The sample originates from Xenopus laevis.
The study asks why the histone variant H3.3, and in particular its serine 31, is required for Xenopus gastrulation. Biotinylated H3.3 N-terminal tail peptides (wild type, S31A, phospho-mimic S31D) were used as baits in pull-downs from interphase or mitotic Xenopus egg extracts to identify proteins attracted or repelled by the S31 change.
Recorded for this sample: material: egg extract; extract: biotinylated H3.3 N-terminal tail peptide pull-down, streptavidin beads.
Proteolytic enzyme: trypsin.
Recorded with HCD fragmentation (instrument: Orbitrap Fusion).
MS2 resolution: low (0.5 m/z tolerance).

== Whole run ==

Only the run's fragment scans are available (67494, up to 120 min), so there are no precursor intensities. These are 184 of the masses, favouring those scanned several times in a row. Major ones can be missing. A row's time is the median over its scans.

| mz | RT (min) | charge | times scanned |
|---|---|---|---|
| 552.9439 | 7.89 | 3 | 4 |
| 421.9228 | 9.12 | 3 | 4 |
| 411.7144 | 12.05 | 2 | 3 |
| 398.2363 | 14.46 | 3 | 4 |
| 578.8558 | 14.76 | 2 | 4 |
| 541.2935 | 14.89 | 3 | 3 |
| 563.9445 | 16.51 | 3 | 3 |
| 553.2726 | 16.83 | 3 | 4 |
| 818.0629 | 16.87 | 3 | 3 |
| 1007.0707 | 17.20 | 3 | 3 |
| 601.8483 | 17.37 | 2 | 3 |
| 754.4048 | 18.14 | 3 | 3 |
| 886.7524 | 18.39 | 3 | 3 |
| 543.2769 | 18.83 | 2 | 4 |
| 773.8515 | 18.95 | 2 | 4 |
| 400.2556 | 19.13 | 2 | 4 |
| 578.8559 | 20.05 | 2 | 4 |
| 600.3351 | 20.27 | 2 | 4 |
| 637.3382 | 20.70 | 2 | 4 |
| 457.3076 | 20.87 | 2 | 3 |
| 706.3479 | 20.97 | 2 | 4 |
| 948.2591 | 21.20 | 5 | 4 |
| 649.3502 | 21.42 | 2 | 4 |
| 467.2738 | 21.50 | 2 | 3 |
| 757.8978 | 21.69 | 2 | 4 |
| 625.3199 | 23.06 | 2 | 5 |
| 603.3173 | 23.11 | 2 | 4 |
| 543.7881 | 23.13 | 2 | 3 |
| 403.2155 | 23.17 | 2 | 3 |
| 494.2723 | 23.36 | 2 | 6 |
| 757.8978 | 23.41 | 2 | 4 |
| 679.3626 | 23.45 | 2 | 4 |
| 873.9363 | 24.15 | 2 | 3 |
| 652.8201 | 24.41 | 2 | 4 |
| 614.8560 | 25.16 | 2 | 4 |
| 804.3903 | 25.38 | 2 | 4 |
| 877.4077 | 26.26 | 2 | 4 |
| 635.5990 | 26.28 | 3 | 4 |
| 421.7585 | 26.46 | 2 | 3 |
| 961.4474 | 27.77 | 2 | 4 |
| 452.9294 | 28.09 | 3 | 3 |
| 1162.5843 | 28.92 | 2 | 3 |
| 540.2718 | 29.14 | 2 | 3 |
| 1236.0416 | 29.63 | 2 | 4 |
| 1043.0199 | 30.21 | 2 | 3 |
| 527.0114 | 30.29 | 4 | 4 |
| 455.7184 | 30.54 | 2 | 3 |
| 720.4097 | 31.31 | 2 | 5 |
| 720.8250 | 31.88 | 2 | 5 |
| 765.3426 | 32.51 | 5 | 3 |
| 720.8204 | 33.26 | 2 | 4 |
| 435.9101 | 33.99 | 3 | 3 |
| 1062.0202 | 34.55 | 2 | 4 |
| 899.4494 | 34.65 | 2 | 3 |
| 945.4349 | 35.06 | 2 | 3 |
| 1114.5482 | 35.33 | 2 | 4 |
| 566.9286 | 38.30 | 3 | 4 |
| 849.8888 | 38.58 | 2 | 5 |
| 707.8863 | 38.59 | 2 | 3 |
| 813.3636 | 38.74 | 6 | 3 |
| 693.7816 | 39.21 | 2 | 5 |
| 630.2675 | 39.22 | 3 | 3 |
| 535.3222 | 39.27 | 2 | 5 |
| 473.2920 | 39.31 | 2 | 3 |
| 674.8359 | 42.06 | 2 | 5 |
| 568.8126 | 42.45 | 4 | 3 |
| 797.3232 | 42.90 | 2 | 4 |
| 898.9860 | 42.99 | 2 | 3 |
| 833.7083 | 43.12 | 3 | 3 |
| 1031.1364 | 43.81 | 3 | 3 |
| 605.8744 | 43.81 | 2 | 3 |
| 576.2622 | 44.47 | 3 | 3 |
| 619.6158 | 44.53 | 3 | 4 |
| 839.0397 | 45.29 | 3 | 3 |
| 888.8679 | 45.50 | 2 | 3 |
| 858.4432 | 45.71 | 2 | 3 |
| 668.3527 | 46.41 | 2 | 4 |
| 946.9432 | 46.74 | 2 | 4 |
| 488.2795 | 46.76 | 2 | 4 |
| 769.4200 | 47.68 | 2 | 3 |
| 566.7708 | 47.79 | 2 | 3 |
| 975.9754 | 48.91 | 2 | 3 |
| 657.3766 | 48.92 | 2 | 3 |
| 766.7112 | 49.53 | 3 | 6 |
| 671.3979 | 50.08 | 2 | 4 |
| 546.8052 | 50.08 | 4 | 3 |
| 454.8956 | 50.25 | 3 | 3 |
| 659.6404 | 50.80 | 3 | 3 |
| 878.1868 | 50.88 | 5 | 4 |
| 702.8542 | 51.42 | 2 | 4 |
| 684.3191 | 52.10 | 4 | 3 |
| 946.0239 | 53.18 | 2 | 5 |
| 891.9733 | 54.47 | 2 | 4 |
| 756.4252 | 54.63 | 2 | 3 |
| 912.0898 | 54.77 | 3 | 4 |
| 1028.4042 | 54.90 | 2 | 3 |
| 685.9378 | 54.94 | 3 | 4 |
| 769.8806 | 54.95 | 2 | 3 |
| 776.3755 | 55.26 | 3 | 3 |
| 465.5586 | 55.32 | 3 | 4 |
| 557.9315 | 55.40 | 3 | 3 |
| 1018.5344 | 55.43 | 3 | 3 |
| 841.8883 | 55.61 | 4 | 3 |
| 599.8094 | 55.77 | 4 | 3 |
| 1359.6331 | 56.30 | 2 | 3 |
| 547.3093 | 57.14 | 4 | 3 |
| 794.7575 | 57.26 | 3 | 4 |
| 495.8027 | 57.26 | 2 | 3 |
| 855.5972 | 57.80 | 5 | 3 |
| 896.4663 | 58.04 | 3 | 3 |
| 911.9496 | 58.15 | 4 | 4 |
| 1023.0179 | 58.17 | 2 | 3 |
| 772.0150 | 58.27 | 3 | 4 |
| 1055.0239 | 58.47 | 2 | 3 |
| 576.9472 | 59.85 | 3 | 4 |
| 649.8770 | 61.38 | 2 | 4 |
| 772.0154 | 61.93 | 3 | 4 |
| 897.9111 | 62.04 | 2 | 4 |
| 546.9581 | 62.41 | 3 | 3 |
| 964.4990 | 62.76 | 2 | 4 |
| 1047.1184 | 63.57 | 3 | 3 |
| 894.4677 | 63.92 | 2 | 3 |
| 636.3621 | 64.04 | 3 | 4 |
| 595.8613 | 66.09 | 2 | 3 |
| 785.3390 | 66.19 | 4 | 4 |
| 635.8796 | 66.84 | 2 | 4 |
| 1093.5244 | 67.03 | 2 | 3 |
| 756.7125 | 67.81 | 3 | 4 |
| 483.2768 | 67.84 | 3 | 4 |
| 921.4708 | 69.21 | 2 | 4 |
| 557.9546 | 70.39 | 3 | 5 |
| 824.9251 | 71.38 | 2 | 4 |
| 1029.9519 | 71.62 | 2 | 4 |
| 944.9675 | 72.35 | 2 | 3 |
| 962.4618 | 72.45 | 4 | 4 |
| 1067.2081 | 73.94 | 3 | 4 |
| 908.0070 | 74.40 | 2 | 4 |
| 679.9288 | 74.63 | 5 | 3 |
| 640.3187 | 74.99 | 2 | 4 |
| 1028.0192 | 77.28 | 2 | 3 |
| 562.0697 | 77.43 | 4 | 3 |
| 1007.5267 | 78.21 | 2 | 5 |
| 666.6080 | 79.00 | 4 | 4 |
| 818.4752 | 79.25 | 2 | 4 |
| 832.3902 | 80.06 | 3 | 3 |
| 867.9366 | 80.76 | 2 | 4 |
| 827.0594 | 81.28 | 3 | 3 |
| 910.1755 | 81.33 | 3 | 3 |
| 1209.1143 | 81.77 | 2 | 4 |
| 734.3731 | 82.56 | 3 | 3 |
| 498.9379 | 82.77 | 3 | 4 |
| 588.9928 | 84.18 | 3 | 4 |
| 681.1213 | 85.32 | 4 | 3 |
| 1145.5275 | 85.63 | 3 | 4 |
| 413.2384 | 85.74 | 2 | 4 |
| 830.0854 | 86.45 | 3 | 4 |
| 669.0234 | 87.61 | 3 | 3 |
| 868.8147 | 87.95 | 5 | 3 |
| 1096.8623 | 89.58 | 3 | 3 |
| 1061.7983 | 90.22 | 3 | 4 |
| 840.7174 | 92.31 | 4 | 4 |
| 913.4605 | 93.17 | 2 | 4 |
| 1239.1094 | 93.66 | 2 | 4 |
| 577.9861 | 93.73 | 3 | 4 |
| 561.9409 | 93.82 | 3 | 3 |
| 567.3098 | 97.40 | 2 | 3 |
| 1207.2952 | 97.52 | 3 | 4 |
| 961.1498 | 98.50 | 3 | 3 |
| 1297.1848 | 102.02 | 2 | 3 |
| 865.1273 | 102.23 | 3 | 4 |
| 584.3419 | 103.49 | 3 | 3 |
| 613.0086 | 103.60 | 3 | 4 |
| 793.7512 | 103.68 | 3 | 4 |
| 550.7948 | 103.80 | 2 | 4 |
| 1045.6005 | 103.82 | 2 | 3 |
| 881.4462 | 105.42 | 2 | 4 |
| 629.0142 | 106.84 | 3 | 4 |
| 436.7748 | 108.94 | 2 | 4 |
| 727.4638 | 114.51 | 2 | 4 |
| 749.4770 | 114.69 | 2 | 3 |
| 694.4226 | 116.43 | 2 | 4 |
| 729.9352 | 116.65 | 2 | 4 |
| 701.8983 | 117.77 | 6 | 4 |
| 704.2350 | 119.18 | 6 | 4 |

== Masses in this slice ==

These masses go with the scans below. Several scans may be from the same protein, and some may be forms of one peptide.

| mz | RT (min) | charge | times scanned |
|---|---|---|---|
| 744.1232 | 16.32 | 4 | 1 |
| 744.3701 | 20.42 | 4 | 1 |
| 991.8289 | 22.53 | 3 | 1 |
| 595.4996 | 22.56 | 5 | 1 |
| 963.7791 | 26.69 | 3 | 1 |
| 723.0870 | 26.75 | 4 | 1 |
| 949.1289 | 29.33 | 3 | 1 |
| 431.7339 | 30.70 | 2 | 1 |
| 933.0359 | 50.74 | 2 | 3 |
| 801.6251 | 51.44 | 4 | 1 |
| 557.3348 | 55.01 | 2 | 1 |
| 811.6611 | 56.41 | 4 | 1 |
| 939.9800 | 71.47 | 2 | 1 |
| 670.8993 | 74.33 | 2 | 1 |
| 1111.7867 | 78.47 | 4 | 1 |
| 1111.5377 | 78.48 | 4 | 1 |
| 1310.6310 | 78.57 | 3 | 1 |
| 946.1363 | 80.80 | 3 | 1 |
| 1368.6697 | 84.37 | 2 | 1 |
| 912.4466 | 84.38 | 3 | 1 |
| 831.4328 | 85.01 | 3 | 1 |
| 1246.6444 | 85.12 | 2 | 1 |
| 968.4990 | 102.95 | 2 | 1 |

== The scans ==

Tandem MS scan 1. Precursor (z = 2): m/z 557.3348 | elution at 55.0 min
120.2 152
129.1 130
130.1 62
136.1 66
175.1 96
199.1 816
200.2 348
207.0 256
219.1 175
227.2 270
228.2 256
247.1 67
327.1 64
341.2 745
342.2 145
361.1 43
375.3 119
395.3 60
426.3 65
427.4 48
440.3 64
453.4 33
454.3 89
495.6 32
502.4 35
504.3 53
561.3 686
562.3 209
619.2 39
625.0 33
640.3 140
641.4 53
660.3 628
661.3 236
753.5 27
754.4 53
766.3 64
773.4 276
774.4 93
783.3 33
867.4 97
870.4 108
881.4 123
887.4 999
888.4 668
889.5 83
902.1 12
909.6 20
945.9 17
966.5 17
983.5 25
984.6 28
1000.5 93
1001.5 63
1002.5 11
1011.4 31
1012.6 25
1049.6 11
Marked peaks:
| m/z | ion |
|---|---|
| 175.1 | y1 +R |
| 375.3 | y3 +SL |
| 504.3 | y4 +E |
| 561.3 | y5 +G |
| 660.3 | y6 +V |
| 773.4 | y7 +L |
| 887.4 | y8 +N |
| 1000.5 | y9 +I |
| 227.2 | b2 +II |
| 341.2 | b3 +N |
| 454.3 | b4 +L |
| 870.4 | y8-17 |
| 983.5 | y9-17 |
| 199.1 | a2 |
| 426.3 | a4 |
| 562.3 | y5 iso1 |
| 661.3 | y6 iso1 |
| 774.4 | y7 iso1 |
| 888.4 | y8 iso1 |
| 1001.5 | y9 iso1 |
Ranking:
- IINLVGESLR	secure, 99%

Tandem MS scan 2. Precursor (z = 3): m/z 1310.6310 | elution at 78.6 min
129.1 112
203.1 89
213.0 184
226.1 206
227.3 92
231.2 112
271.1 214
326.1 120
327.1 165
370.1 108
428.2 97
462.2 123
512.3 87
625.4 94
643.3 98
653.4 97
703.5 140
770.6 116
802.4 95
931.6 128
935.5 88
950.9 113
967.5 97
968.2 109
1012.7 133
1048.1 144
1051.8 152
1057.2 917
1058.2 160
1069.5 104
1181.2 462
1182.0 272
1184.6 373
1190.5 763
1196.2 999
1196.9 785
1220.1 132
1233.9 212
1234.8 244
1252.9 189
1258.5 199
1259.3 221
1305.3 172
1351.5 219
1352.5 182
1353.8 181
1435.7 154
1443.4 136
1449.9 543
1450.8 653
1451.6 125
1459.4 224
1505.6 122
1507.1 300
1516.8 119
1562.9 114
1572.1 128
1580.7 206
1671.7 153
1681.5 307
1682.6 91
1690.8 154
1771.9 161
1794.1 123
Marked peaks:
| m/z | ion |
|---|---|
| 462.2 | y4 |
| 703.5 | y6 +LQ |
| 802.4 | y7 +V |
| 931.6 | y8 +E |
| 1690.8 | y15 |
| 1057.2 | y19^2 |
| 1351.5 | y25^2 |
| 1459.4 | y27^2 +TD |
| 1580.7 | y29^2 +QN |
| 1681.5 | y31^2 +TT |
| 1794.1 | y33^2 +PQ |
| 1196.2 | y33^3 |
| 1233.9 | y34^3 +L |
| 231.2 | b2 +ET |
| 1450.8 | b27^2 |
| 1190.5 | y33-18^3 |
| 213.0 | b2-18 |
| 326.1 | b3-18 |
| 653.4 | b6-17 |
| 203.1 | a2 |
| 1048.1 | y19-18^2 or y29-18^3 |
| 1258.5 | y23^2 or a12 |
Ranking:
- ETLPQTTQNTDGQSNTTPTSHPSPSEYVEVLQSLSR	probable, 90%

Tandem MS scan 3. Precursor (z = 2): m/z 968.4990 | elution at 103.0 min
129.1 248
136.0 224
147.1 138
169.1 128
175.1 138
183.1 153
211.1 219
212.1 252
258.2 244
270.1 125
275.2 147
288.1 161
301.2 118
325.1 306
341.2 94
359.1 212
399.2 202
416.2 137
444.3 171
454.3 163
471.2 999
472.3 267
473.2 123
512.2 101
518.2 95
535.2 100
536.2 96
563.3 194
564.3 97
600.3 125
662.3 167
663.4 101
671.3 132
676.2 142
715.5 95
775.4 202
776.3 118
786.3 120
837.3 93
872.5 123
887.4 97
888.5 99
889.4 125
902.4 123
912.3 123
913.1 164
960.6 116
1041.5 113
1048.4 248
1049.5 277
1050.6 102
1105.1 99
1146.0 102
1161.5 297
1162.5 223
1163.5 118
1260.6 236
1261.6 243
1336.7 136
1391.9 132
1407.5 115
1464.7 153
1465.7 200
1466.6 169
Marked peaks:
| m/z | ion |
|---|---|
| 147.1 | y1 +K |
| 275.2 | y2 +Q |
| 471.2 | y4 +PV |
| 600.3 | y5 +E |
| 671.3 | y6 +A |
| 786.3 | y7 +D |
| 1048.4 | y9 +FD |
| 1161.5 | y10 +I |
| 1260.6 | y11 +V |
| 1464.7 | y13 +GF |
| 211.1 | b2 +LP |
| 325.1 | b3 +N |
| 676.2 | b6 +FGF |
| 775.4 | b7 +V |
| 888.5 | b8 +I |
| 1336.7 | b12 |
| 1465.7 | b13 +E |
| 129.1 | y1-18 |
| 512.2 | b5-17 |
| 183.1 | a2 |
| 444.3 | a4 |
| 454.3 | b4-18 or y4-17 |
| 776.3 | b7 iso1 |
| 1162.5 | y10 iso1 |
| 1466.6 | b13 iso1 |
Ranking:
- LPNFGFVIFDDAEPVQK	secure, 99%

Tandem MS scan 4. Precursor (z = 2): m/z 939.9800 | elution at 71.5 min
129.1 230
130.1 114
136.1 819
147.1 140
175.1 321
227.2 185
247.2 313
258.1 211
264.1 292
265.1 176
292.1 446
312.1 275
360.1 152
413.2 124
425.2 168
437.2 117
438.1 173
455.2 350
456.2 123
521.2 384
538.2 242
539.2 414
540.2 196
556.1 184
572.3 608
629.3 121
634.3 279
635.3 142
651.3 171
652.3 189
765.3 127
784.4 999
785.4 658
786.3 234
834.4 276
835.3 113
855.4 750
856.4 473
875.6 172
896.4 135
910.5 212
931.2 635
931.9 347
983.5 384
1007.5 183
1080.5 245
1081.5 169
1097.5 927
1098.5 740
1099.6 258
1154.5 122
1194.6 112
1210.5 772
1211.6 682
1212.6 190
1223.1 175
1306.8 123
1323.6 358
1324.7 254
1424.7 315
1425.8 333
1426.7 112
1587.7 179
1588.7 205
Marked peaks:
| m/z | ion |
|---|---|
| 175.1 | y1 +R |
| 312.1 | y2 +H |
| 425.2 | y3 +L |
| 572.3 | y4 +F |
| 784.4 | y6 +PD |
| 855.4 | y7 +A |
| 983.5 | y8 +Q |
| 1097.5 | y9 +N |
| 1210.5 | y10 +L |
| 1323.6 | y11 +L |
| 1424.7 | y12 +T |
| 1587.7 | y13 +Y |
| 292.1 | b2 +QY |
| 455.2 | b3 +Y |
| 556.1 | b4 +T |
| 896.4 | b7 +LLN |
| 1080.5 | y9-17 |
| 437.2 | b3-18 |
| 438.1 | b3-17 |
| 538.2 | b4-18 |
| 539.2 | b4-17 |
| 651.3 | b5-18 |
| 652.3 | b5-17 |
| 765.3 | b6-17 |
| 1007.5 | b8-17 |
| 264.1 | a2 |
| 931.2 | parent-18^2 |
| 931.9 | parent-17^2 |
| 136.1 | Y immonium |
| 456.2 | b3 iso1 |
| 540.2 | b4-17 iso1 |
| 785.4 | y6 iso1 |
| 856.4 | y7 iso1 |
| 1081.5 | y9-17 iso1 |
| 1098.5 | y9 iso1 |
| 1211.6 | y10 iso1 |
| 1324.7 | y11 iso1 |
| 1425.8 | y12 iso1 |
| 1588.7 | y13 iso1 |
Ranking:
- QYYTLLNQAPDFLHR	secure, 99%

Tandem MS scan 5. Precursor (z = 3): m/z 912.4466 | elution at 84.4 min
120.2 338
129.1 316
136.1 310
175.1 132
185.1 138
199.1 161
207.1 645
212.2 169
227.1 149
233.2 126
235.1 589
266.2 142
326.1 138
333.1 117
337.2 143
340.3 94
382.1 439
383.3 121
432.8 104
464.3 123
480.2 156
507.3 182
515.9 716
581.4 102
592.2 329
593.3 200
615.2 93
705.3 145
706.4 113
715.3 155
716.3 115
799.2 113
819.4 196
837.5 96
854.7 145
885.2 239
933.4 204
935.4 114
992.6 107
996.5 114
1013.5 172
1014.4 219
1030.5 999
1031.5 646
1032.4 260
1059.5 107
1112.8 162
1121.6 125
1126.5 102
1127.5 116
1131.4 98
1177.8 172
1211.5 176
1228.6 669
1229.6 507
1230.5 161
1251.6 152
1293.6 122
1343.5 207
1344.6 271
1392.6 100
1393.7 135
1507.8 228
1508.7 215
Marked peaks:
| m/z | ion |
|---|---|
| 175.1 | y1 +R |
| 333.1 | y3 +AS |
| 464.3 | y4 +M |
| 592.2 | y5 +Q |
| 705.3 | y6 +I |
| 819.4 | y7 +N |
| 933.4 | y8 +N |
| 1030.5 | y9 +P |
| 515.9 | y9^2 |
| 1131.4 | y10 +T |
| 1228.6 | y11 +P |
| 615.2 | y11^2 |
| 1343.5 | y12 +D |
| 854.7 | y15^2 +HQV |
| 992.6 | y17^2 +YL |
| 1177.8 | y20^2 +LQE |
| 235.1 | b2 +SF |
| 382.1 | b3 +F |
| 1293.6 | b10 |
| 1392.6 | b11 +V |
| 1507.8 | b12 +D |
| 1013.5 | y9-17 |
| 1211.5 | y11-17 |
| 207.1 | a2 |
| 120.2 | F immonium |
| 136.1 | Y immonium |
| 383.3 | b3 iso1 |
| 1031.5 | y9 iso1 |
| 1229.6 | y11 iso1 |
| 1508.7 | b12 iso1 |
Ranking:
- SFFLQEYLHQVDPTPNNIQMASR	secure, 99%

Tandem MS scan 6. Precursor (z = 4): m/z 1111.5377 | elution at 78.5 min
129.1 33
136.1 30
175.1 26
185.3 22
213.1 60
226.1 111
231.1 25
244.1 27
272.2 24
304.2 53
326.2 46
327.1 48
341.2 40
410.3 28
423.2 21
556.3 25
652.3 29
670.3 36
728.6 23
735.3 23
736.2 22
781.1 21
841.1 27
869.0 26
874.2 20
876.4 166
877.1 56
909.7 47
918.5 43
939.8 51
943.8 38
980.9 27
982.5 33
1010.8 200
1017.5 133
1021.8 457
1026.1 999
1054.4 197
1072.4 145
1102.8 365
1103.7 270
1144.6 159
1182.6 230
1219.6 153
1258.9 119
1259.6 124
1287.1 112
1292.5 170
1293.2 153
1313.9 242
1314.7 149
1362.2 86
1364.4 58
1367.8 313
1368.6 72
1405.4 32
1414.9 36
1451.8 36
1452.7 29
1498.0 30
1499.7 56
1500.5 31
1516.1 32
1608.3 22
Marked peaks:
| m/z | ion |
|---|---|
| 175.1 | y1 +R |
| 304.2 | y2 +E |
| 918.5 | y15^2 |
| 1054.4 | y18^2 +SPS |
| 1102.8 | y19^2 +P |
| 1313.9 | y23^2 |
| 876.4 | y23^3 |
| 1364.4 | y24^2 +T |
| 1072.4 | y29^3 |
| 1144.6 | y31^3 +TD |
| 1182.6 | y32^3 +N |
| 1258.9 | y34^3 +TQ |
| 1292.5 | y35^3 +T |
| 231.1 | b2 +ET |
| 213.1 | b2-18 |
| 326.2 | b3-18 |
| 423.2 | b4-18 |
| 652.3 | b6-18 |
| 1010.8 | y27^3 or y17^2 |
| 136.1 | Y immonium |
Ranking:
- ETLPQTTQNTDGQSNTTPTSHPSPSEYVEVLQSLSRVEER	secure, 99%

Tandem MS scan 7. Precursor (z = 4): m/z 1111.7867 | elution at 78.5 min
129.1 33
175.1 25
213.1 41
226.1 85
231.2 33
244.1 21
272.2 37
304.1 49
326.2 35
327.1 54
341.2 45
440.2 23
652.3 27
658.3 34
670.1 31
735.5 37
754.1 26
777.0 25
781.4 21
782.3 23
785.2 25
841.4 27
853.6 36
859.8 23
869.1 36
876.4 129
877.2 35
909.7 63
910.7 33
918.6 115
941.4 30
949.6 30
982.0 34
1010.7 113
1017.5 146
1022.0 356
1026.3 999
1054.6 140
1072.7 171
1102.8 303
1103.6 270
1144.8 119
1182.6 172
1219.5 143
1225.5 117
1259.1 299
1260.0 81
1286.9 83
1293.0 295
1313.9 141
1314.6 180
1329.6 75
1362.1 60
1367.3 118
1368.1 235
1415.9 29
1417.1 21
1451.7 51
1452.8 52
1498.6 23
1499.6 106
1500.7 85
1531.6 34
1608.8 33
Marked peaks:
| m/z | ion |
|---|---|
| 175.1 | y1 +R |
| 304.1 | y2 +E |
| 658.3 | y11^2 |
| 918.6 | y15^2 |
| 1102.8 | y19^2 |
| 1313.9 | y23^2 |
| 876.4 | y23^3 |
| 1182.6 | y32^3 |
| 231.2 | b2 +ET |
| 213.1 | b2-18 |
| 326.2 | b3-18 |
| 652.3 | b6-18 |
| 1010.7 | y17^2 or y27^3 |
Ranking:
- ETLPQTTQNTDGQSNTTPTSHPSPSEYVEVLQSLSRVEER picked at isotope +1	probable, 85%

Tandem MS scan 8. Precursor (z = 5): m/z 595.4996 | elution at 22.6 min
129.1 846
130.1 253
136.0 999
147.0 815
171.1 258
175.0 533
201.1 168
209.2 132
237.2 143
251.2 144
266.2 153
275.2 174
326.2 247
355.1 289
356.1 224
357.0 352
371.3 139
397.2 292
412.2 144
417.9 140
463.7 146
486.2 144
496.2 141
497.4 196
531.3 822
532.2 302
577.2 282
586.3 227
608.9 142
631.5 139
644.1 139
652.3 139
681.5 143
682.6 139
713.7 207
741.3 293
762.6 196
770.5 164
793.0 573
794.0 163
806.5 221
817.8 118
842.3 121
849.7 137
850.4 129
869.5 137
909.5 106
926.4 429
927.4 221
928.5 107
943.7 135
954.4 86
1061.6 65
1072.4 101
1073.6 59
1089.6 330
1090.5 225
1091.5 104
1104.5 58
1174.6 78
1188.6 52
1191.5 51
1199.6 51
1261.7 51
Marked peaks:
| m/z | ion |
|---|---|
| 147.0 | y1 +K |
| 275.2 | y2 +K |
| 412.2 | y3 +H |
| 741.3 | y6 +TDI |
| 371.3 | y6^2 |
| 869.5 | y7 +Q |
| 926.4 | y8 +G |
| 1089.6 | y9 +Y |
| 1188.6 | y10 +V |
| 793.0 | y14^2 |
| 175.0 | b2 +SS |
| 631.5 | b13^2 |
| 129.1 | y1-18 |
| 1072.4 | b11-18 |
| 496.2 | b15^3 or a5 |
| 136.0 | Y immonium |
| 927.4 | y8 iso1 |
| 1073.6 | b11-18 iso1 |
Ranking:
- SSSYVHGGLDSNGKPVEAVYGQTDIHKK	secure, 99%

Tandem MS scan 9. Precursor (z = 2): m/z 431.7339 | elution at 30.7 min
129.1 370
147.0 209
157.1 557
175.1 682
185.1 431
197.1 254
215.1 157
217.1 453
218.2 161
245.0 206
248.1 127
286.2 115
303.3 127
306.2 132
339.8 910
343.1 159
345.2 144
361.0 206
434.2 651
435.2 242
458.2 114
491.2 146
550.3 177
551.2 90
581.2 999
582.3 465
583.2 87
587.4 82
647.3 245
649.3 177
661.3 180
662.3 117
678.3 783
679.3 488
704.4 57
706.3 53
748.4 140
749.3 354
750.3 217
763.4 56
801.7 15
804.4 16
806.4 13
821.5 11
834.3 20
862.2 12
Marked peaks:
| m/z | ion |
|---|---|
| 175.1 | y1 +R |
| 303.3 | y2 +Q |
| 434.2 | y3 +M |
| 581.2 | y4 +F |
| 678.3 | y5 +P |
| 339.8 | y5^2 |
| 749.3 | y6 +A |
| 185.1 | b2 +LA |
| 661.3 | y5-17 |
| 157.1 | a2 |
| 435.2 | y3 iso1 |
| 582.3 | y4 iso1 |
| 750.3 | y6 iso1 |
Ranking:
- LAPFMQR	secure, 99%

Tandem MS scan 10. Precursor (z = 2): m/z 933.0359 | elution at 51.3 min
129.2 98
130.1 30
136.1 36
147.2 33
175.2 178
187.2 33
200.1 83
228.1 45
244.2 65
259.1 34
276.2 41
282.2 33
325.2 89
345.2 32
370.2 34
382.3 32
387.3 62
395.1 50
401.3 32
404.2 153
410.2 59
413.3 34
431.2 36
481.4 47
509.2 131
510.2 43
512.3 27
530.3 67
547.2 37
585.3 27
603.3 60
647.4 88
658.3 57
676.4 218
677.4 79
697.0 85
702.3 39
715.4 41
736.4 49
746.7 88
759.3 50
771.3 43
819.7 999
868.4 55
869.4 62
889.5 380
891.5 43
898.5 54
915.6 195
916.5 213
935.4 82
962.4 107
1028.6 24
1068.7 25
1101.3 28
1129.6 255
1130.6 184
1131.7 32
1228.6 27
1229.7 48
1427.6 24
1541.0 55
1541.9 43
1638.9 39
Marked peaks:
| m/z | ion |
|---|---|
| 147.2 | y1 +K |
| 345.2 | y3 +VV |
| 676.4 | y6 +PPH |
| 1129.6 | y11 |
| 1228.6 | y12 +V |
| 1541.0 | y16 |
| 819.7 | y17^2 +P |
| 325.2 | b3 +NLP |
| 509.2 | b5 +PS |
| 736.4 | b8 +GAV |
| 129.2 | y1-18 |
| 658.3 | y6-18 |
| 916.5 | y9-17 |
| 404.2 | b4-18 |
| 200.1 | a2 |
| 481.4 | a5 |
| 915.6 | b10-17 or y9-18 |
| 510.2 | b5 iso1 |
| 677.4 | y6 iso1 |
| 1130.6 | y11 iso1 |
| 1541.9 | y16 iso1 |
Ranking:
- NLPPSGAVPVSGIPPHVVK	probable, 90%

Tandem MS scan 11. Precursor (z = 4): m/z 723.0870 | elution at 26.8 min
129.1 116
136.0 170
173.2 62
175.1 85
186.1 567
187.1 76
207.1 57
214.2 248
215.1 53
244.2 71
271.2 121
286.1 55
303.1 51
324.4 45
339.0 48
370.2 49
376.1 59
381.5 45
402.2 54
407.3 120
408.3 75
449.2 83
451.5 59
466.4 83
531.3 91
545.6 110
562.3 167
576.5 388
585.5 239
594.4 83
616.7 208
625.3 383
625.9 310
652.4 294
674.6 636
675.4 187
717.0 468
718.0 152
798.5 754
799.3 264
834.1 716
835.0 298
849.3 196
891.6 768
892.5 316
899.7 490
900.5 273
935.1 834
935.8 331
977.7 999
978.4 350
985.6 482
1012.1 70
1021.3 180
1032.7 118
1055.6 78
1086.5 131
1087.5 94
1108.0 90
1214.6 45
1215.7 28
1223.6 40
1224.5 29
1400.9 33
Marked peaks:
| m/z | ion |
|---|---|
| 175.1 | y1 +R |
| 324.4 | y5^2 |
| 402.2 | y6^2 +R |
| 531.3 | y8^2 +EE |
| 652.4 | y10^2 +NQ |
| 717.0 | y11^2 +E |
| 798.5 | y12^2 +Y |
| 834.1 | y13^2 +A |
| 891.6 | y14^2 +D |
| 935.1 | y15^2 +S |
| 985.6 | y16^2 +T |
| 1108.0 | y19^2 +SSA |
| 449.2 | b3 +YRE |
| 562.3 | b4 +I |
| 849.3 | b7 +LSS |
| 1223.6 | b11 |
| 286.1 | y2-17 |
| 1012.1 | y17-18^2 |
| 1055.6 | y18-18^2 |
| 1021.3 | y17^2 or b9 |
| 136.0 | Y immonium |
| 1224.5 | b11 iso1 |
Ranking:
- YREILSSATSDAYENQEEREQSQR	secure, 99%

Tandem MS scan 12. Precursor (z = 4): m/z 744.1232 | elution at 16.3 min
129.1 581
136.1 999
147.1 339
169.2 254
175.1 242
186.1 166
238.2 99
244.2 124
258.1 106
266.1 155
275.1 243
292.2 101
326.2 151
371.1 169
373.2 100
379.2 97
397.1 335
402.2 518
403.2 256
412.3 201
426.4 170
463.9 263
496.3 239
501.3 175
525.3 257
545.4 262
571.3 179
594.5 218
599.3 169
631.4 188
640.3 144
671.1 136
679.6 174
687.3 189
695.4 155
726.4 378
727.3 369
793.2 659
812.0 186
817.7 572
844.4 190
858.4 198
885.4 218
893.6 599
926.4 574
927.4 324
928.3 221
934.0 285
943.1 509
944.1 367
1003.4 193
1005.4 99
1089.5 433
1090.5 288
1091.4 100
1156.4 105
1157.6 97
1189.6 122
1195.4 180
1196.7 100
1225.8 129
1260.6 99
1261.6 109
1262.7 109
Same neutral mass as scan 8, at another charge, but 6 min earlier. Shared peaks include that scan's b2, b13^2, y1, y2, y3, y6^2, y8 and y9.
Marked peaks:
| m/z | ion |
|---|---|
| 147.1 | y1 +K |
| 275.1 | y2 +K |
| 412.3 | y3 +H |
| 525.3 | y4 +I |
| 640.3 | y5 +D |
| 371.1 | y6^2 +T |
| 926.4 | y8 +GQ |
| 1089.5 | y9 +Y |
| 885.4 | y16^2 |
| 1225.8 | y23^2 |
| 817.7 | y23^3 |
| 175.1 | b2 +SS |
| 1003.4 | b10 |
| 1261.6 | b13 +SNG |
| 631.4 | b13^2 |
| 695.4 | b14^2 +K |
| 893.6 | b18^2 |
| 129.1 | y1-18 |
| 258.1 | y2-17 |
| 397.1 | a4 |
| 463.9 | y8^2 or b14^3 |
| 496.3 | b15^3 or a5 |
| 793.2 | y14^2 or b16^2 |
| 136.1 | Y immonium |
| 927.4 | y8 iso1 |
| 1262.7 | b13 iso1 |
Ranking:
- SSSYVHGGLDSNGKPVEAVYGQTDIHKK	secure, 99%

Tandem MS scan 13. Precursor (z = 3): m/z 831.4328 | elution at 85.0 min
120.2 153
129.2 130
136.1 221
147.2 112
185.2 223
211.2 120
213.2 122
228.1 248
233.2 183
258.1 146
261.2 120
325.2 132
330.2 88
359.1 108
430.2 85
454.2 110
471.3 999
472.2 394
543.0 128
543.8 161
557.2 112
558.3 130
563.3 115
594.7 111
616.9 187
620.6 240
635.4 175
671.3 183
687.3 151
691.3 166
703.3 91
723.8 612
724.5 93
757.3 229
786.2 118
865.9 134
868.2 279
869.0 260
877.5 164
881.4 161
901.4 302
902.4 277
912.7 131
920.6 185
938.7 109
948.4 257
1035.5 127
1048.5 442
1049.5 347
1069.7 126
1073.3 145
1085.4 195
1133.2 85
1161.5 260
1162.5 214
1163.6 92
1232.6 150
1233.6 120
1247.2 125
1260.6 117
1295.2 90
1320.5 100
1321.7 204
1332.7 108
Against scan 3, this peptide measures about 556.29 Da heavier. Shared peaks include that scan's y1, y4, y6, y9, y10 and y11. Moved by the same mass: scan 3's b3 to 881.4 (b9 here), b6 to 1232.6 (b12 here).
Marked peaks:
| m/z | ion |
|---|---|
| 147.2 | y1 +K |
| 471.3 | y4 +PVQ |
| 671.3 | y6 +AE |
| 901.4 | y8 +DD |
| 1048.5 | y9 +F |
| 1161.5 | y10 +I |
| 1260.6 | y11 +V |
| 1133.2 | y21^2 |
| 228.1 | b2 +IN |
| 557.2 | b6 |
| 881.4 | b9 +LPN |
| 1085.4 | b11 +FG |
| 1232.6 | b12 +F |
| 616.9 | b12^2 |
| 258.1 | y2-17 |
| 454.2 | y4-17 |
| 723.8 | y13-18^2 |
| 472.2 | y4 iso1 |
| 1049.5 | y9 iso1 |
| 1162.5 | y10 iso1 |
| 1233.6 | b12 iso1 |
Ranking:
- INSGGKLPNFGFVIFDDAEPVQK	secure, 99%

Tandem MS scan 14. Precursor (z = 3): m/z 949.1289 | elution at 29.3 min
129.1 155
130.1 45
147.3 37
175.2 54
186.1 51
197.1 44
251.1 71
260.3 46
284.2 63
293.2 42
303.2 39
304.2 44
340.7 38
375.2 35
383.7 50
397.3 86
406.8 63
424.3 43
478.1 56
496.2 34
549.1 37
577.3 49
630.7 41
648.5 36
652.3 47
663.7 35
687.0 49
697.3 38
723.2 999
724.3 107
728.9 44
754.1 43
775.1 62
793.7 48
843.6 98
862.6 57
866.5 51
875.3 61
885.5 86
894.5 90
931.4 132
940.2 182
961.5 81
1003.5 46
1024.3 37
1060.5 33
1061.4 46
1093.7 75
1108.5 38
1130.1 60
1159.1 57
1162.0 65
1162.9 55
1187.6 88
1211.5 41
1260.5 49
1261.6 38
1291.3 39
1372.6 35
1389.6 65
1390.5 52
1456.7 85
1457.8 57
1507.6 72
Against scan 8, the neutral mass is about 128.10 Da lighter. The peaks in common include scan 8's b2. Moved by the same mass, divided by the ion's charge: that scan's y3 to 284.2 (y2 here), y9 to 961.5 (y8 here), y10 to 1060.5 (y9 here), y14^2 to 728.9 (y13^2 here).
Marked peaks:
| m/z | ion |
|---|---|
| 284.2 | y2 +HK |
| 397.3 | y3 +I |
| 961.5 | y8 |
| 1060.5 | y9 +V |
| 1260.5 | y11 +EA |
| 1456.7 | y13 +PV |
| 728.9 | y13^2 |
| 175.2 | b2 +SS |
| 1003.5 | b10 |
| 1389.6 | b14 |
| 129.1 | y1-18 |
| 1187.6 | b12-17 |
| 1372.6 | b14-17 |
| 894.5 | b26-18^3 |
| 723.2 | y21-18^3 or y6-18 |
| 1390.5 | b14 iso1 |
| 1457.8 | y13 iso1 |
Ranking:
- SSSYVHGGLDSNGKPVEAVYGQTDIHK	secure, 99%

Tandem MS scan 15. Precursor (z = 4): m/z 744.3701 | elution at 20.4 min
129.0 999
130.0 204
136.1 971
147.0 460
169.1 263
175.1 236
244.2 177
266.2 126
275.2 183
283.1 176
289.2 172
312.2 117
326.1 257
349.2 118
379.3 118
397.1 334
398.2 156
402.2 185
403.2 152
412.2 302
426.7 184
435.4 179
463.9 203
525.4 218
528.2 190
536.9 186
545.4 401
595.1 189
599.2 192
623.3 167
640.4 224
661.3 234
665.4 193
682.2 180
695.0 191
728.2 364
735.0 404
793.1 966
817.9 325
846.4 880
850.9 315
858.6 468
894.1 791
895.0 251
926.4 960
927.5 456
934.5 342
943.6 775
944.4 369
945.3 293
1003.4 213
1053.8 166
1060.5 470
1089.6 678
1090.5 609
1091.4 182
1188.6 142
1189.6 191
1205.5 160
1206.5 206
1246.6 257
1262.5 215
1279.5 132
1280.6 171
Relative to scan 12, this peptide measures about 0.99 Da heavier. The peaks in common include scan 12's y1, y2, y3, y4, y5, y8, y9 and y23^3.
Marked peaks:
| m/z | ion |
|---|---|
| 147.0 | y1 +K |
| 275.2 | y2 +K |
| 412.2 | y3 +H |
| 525.4 | y4 +I |
| 640.4 | y5 +D |
| 435.4 | y7^2 +QT |
| 926.4 | y8 +G |
| 463.9 | y8^2 |
| 1089.6 | y9 +Y |
| 545.4 | y9^2 |
| 1188.6 | y10 +V |
| 695.0 | y12^2 +EA |
| 793.1 | y14^2 +PV |
| 817.9 | y23^3 |
| 850.9 | y24^3 +V |
| 175.1 | b2 +SS |
| 661.3 | b6 |
| 1003.4 | b10 |
| 1205.5 | b12 +SN(+0.98) |
| 1262.5 | b13 +G |
| 858.6 | b17^2 |
| 894.1 | b18^2 +A |
| 1053.8 | b21^2 +VYG |
| 129.0 | y1-18 |
| 943.6 | b19^2 or b27^3 |
| 136.1 | Y immonium |
| 927.5 | y8 iso1 |
Ranking:
- SSSYVHGGLDSN(+0.98)GKPVEAVYGQTDIHKK	probable, 85%

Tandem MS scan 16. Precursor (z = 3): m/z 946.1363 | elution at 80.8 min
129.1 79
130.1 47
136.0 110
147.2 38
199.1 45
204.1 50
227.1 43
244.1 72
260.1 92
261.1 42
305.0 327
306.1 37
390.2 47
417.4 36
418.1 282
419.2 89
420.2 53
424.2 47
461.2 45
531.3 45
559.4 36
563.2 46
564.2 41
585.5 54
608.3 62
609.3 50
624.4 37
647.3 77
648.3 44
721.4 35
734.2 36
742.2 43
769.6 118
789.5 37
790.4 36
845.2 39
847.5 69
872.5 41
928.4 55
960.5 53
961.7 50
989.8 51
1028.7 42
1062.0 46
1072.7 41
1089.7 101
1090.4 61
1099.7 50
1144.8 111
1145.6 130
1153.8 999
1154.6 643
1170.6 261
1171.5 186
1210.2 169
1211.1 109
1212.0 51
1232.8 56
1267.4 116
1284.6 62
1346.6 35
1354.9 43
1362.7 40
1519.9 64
Marked peaks:
| m/z | ion |
|---|---|
| 147.2 | y1 +K |
| 461.2 | y4 +TGR |
| 647.3 | y6 +GE |
| 847.5 | y8 +SI |
| 424.2 | y8^2 |
| 960.5 | y9 +L |
| 1346.6 | y13 |
| 872.5 | y17^2 |
| 989.8 | y19^2 +PH |
| 1153.8 | y23^2 |
| 769.6 | y23^3 |
| 1210.2 | y24^2 +L |
| 305.0 | b2 +(+42.01)-MM |
| 418.1 | b3 +L |
| 531.3 | b4 +L |
| 624.4 | b12^2 |
| 129.1 | y1-18 |
| 1144.8 | y23-18^2 |
| 390.2 | a3 |
| 928.4 | a9 |
| 419.2 | b3 iso1 |
Ranking:
- (+42.01)-MMLLPSSGPHGPNEEGTVLSIGETGRK	secure, 99%

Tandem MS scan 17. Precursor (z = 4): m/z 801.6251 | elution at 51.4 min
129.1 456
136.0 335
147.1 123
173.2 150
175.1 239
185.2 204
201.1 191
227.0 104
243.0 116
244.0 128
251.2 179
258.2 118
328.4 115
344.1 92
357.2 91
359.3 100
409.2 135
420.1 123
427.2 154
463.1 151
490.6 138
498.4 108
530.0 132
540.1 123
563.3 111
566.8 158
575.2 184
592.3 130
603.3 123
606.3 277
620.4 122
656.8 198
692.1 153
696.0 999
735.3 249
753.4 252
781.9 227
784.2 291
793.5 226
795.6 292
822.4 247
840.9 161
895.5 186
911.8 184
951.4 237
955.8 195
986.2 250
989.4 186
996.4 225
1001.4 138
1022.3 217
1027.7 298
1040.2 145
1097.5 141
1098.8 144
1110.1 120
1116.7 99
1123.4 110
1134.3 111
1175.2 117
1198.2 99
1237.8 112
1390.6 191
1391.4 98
Marked peaks:
| m/z | ion |
|---|---|
| 175.1 | y1 +R |
| 420.1 | y4 +ASS |
| 606.3 | y6 +GE |
| 735.3 | y7 +E |
| 822.4 | y8 +S |
| 951.4 | y9 +E |
| 1123.4 | y11 +TA |
| 498.4 | b4 |
Ranking:
- ILDRLEGQAVNEQAAEPMDTAESEGEASSR	probable, 90%

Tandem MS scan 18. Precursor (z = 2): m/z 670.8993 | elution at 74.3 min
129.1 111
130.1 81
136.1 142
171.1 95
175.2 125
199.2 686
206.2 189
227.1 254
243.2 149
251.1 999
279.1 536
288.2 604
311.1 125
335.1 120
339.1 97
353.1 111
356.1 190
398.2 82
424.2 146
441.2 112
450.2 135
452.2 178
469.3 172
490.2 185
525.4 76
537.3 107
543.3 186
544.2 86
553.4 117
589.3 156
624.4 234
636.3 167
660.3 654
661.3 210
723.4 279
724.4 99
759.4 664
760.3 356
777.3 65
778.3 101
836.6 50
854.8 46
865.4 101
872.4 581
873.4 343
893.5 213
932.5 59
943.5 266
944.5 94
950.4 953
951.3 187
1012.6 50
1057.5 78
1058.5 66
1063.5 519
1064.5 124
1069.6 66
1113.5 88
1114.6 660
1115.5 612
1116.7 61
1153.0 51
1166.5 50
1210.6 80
Marked peaks:
| m/z | ion |
|---|---|
| 175.2 | y1 +R |
| 288.2 | y2 +L |
| 490.2 | y4 +SD |
| 589.3 | y5 +V |
| 660.3 | y6 +A |
| 759.4 | y7 +V |
| 872.4 | y8 +L |
| 943.5 | y9 +A |
| 1057.5 | y10 +N |
| 1114.6 | y11 +G |
| 227.1 | b2 +LL |
| 398.2 | b4 +GN |
| 469.3 | b5 +A |
| 1166.5 | b12 |
| 1210.6 | y12-17 |
| 452.2 | b5-17 |
| 199.2 | a2 |
| 441.2 | a5 |
| 661.3 | y6 iso1 |
| 760.3 | y7 iso1 |
| 873.4 | y8 iso1 |
| 944.5 | y9 iso1 |
Ranking:
- LLGNALVAVSDLR	secure, 99%

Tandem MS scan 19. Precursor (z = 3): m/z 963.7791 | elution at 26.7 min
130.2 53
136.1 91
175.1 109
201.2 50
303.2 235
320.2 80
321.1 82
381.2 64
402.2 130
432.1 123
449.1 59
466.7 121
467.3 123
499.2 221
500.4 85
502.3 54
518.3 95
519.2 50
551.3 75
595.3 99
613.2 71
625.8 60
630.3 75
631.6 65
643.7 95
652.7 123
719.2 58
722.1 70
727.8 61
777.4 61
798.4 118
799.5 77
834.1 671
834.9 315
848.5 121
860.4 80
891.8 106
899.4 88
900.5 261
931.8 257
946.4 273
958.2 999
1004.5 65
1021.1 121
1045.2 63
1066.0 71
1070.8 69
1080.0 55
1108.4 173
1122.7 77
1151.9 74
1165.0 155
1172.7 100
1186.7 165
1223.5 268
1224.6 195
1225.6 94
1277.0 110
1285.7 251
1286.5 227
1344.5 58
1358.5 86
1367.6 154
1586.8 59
Same neutral mass as scan 11, at another charge and at about the same time. Recurring here: that scan's b3, b11, y1, y6^2, y12^2 and y14^2.
Marked peaks:
| m/z | ion |
|---|---|
| 175.1 | y1 +R |
| 303.2 | y2 +Q |
| 518.3 | y4 +QS |
| 402.2 | y6^2 +RE |
| 466.7 | y7^2 +E |
| 595.3 | y9^2 +QE |
| 798.4 | y12^2 +YEN |
| 891.8 | y14^2 +DA |
| 1021.1 | y17^2 +ATS |
| 1165.0 | y20^2 +LSS |
| 320.2 | b2 +YR |
| 449.1 | b3 +E |
| 1108.4 | b10 |
| 1223.5 | b11 +D |
| 1586.8 | b14 +AYE |
| 1186.7 | b20^2 |
| 1358.5 | b23^2 +QSQ |
| 630.3 | y5-17 |
| 432.1 | b3-17 |
| 1004.5 | b9-17 |
| 834.1 | y13^2 or b21^3 |
| 1277.0 | y22-17^2 or y22-18^2 |
| 1224.6 | b11 iso1 |
Ranking:
- YREILSSATSDAYENQEEREQSQR	secure, 99%

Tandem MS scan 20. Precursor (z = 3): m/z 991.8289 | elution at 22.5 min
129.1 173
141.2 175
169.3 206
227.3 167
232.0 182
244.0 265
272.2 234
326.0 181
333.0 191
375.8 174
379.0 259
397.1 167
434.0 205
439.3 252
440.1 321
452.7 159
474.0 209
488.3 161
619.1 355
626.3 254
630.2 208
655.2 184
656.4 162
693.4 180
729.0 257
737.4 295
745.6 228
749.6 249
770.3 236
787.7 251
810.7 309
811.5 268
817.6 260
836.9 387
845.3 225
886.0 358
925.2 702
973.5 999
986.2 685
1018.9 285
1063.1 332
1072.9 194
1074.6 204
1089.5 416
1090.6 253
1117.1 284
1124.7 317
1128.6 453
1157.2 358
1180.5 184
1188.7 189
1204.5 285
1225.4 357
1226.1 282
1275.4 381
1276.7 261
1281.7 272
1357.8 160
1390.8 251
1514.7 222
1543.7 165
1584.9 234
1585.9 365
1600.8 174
Relative to scan 15, the neutral mass is about 0.99 Da lighter. The peaks in common include scan 15's y9, y10 and y23^3.
Marked peaks:
| m/z | ion |
|---|---|
| 1089.5 | y9 |
| 1188.7 | y10 +V |
| 630.2 | y11^2 +A |
| 1584.9 | y14 +PVE |
| 886.0 | y16^2 +GK |
| 1128.6 | y21^2 |
| 1157.2 | y22^2 +G |
| 817.6 | y23^3 +H |
| 1275.4 | y24^2 +V |
| 1204.5 | b12 |
| 1585.9 | b16 |
| 1117.1 | b22^2 |
| 1281.7 | b25^2 +TDI |
| 129.1 | y1-18 |
| 244.0 | b3-18 |
| 397.1 | a4 |
| 1225.4 | b24^2 or y23^2 |
| 1090.6 | y9 iso1 |
Ranking:
- SSSYVHGGLDSNGKPVEAVYGQTDIHKK	secure, 99%

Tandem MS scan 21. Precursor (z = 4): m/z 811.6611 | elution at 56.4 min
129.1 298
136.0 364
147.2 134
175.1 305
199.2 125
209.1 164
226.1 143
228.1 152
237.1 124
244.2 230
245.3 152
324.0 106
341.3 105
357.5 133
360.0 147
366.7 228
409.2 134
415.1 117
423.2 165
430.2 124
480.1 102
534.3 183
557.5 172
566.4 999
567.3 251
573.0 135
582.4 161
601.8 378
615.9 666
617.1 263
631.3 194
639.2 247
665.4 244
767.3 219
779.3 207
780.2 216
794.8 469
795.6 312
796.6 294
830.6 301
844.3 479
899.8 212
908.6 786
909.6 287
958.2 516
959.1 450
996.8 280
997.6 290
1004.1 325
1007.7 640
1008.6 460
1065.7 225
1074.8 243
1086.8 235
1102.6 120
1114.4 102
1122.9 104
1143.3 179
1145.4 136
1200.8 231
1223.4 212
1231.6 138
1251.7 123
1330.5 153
Marked peaks:
| m/z | ion |
|---|---|
| 175.1 | y1 +R |
| 844.3 | y14^2 |
| 908.6 | y15^2 +Q |
| 958.2 | y16^2 +V |
| 639.2 | y16^3 |
| 1007.7 | y17^2 +V |
| 1143.3 | y20^2 +DGV |
| 237.1 | b2 +HV |
| 631.3 | b6 |
| 366.7 | b7^2 +T |
| 566.4 | b11^2 |
| 615.9 | b12^2 +V |
| 665.4 | b13^2 +V |
| 779.3 | b15^2 +VQ |
| 1114.4 | b11-17 |
| 209.1 | a2 |
| 324.0 | a3 |
| 423.2 | b4 or b8^2 |
Ranking:
- HVDAHATLNDGVVVQVMGELSNNRQPMRR	secure, 99%

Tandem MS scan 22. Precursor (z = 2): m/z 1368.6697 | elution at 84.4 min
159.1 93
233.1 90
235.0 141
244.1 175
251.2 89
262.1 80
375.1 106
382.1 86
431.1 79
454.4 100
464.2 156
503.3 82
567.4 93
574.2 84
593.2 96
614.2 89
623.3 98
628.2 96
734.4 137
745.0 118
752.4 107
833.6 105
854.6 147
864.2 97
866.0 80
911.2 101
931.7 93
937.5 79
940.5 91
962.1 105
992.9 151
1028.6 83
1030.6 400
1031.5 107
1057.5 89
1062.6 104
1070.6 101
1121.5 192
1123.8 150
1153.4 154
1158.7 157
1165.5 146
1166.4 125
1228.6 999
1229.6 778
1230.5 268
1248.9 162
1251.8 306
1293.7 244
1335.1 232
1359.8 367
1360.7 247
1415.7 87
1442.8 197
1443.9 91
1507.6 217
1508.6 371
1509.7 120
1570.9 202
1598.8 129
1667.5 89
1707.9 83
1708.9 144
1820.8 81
Marked peaks:
| m/z | ion |
|---|---|
| 262.1 | y2 +SR |
| 464.2 | y4 +MA |
| 1030.6 | y9 |
| 1228.6 | y11 +PT |
| 1442.8 | y13 +VD |
| 1570.9 | y14 +Q |
| 1707.9 | y15 +H |
| 854.6 | y15^2 |
| 1820.8 | y16 +L |
| 911.2 | y16^2 |
| 235.0 | b2 +SF |
| 382.1 | b3 +F |
| 623.3 | b5 +LQ |
| 752.4 | b6 +E |
| 1028.6 | b8 +YL |
| 1165.5 | b9 +H |
| 1293.7 | b10 +Q |
| 1507.6 | b12 +VD |
| 244.1 | y2-18 |
| 574.2 | y5-18 |
| 734.4 | b6-18 |
| 1031.5 | y9 iso1 |
| 1166.4 | b9 iso1 |
| 1229.6 | y11 iso1 |
| 1443.9 | y13 iso1 |
Ranking:
- SFFLQEYLHQVDPTPNNIQMASR picked at isotope +1	secure, 99%

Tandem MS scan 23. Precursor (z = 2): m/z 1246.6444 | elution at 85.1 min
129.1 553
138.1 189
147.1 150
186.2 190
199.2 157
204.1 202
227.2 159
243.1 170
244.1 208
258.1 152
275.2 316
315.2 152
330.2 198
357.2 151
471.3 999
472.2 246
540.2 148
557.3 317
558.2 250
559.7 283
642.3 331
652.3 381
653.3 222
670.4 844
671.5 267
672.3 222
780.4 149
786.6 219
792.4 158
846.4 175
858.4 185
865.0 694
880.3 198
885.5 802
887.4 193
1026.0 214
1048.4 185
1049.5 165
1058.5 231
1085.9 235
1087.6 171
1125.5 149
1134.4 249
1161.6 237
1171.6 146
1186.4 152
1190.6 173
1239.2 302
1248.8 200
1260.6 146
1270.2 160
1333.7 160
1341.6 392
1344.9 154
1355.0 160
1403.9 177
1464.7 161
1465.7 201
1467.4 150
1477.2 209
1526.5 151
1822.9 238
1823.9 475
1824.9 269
Same neutral mass as scan 13, in a different charge state and at about the same time. The peaks in common include scan 13's b6, y1, y4, y9, y10 and y11.
Marked peaks:
| m/z | ion |
|---|---|
| 147.1 | y1 +K |
| 275.2 | y2 +Q |
| 471.3 | y4 +PV |
| 1048.4 | y9 |
| 1161.6 | y10 +I |
| 1260.6 | y11 +V |
| 1464.7 | y13 +GF |
| 1822.9 | y16 +PNF |
| 1190.6 | y22^2 |
| 315.2 | b3 +INS |
| 557.3 | b6 +GGK |
| 670.4 | b7 +L |
| 129.1 | y1-18 |
| 258.1 | y2-17 |
| 357.2 | y3-17 |
| 540.2 | b6-17 |
| 652.3 | b7-18 |
| 642.3 | a7 |
| 472.2 | y4 iso1 |
Ranking:
- INSGGKLPNFGFVIFDDAEPVQK	secure, 99%

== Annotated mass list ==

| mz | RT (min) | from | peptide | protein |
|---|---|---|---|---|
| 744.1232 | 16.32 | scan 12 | SSSYVHGGLDSNGKPVEAVYGQTDIHKK | g3bp1.S |
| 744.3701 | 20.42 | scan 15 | SSSYVHGGLDSN(+0.98)GKPVEAVYGQTDIHKK | g3bp1.S |
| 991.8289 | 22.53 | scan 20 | SSSYVHGGLDSNGKPVEAVYGQTDIHKK | g3bp1.S |
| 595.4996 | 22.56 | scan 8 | SSSYVHGGLDSNGKPVEAVYGQTDIHKK | g3bp1.S |
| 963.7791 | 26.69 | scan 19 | YREILSSATSDAYENQEEREQSQR | Bag6-a |
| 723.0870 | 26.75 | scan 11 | YREILSSATSDAYENQEEREQSQR | Bag6-a |
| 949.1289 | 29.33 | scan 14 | SSSYVHGGLDSNGKPVEAVYGQTDIHK | g3bp1.S |
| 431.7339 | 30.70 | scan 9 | LAPFMQR | Bag6-a (or a close relative) |
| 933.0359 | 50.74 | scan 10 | NLPPSGAVPVSGIPPHVVK | g3bp1.S |
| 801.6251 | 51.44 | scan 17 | ILDRLEGQAVNEQAAEPMDTAESEGEASSR | Bag6-a |
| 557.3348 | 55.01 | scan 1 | IINLVGESLR | Bag6-a (or a close relative) |
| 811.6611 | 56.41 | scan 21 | HVDAHATLNDGVVVQVMGELSNNRQPMRR | g3bp1.S |
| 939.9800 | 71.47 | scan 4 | QYYTLLNQAPDFLHR | g3bp1.S |
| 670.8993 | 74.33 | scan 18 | LLGNALVAVSDLR | Bag6-a (or a close relative) |
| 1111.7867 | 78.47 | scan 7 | ETLPQTTQNTDGQSNTTPTSHPSPSEYVEVLQSLSRVEER picked at isotope +1 | Bag6-a |
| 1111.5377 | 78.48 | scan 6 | ETLPQTTQNTDGQSNTTPTSHPSPSEYVEVLQSLSRVEER | Bag6-a |
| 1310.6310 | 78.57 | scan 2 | ETLPQTTQNTDGQSNTTPTSHPSPSEYVEVLQSLSR | Bag6-a |
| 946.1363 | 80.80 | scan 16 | (+42.01)-MMLLPSSGPHGPNEEGTVLSIGETGRK | g3bp1.S |
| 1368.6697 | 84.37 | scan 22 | SFFLQEYLHQVDPTPNNIQMASR picked at isotope +1 | Bag6-a |
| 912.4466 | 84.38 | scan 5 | SFFLQEYLHQVDPTPNNIQMASR | Bag6-a |
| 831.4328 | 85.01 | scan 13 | INSGGKLPNFGFVIFDDAEPVQK | g3bp1.S |
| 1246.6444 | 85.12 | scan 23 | INSGGKLPNFGFVIFDDAEPVQK | g3bp1.S |
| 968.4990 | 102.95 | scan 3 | LPNFGFVIFDDAEPVQK | g3bp1.S |

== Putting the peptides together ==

- Scans 1, 2, 5, 6, 7, 9, 11, 17, 18, 19 and 22: 8 peptides of Large proline-rich protein bag6-A (Bag6-a, Q9YHD3). These scans cover residues 183-306 and 789-811 of its 1135 residues. 3 of the peptides could also come from a close relative.
- Scans 3, 4, 8, 10, 12, 13, 14, 15, 16, 20, 21 and 23: 8 peptides of Ras GTPase-activating protein-binding protein 1 isoform X1 (g3bp1.S, A0A8J0UMJ8). These scans cover residues 1-27, 51-65, 70-97, 112-140, 295-313 and 407-429 of its 503 residues.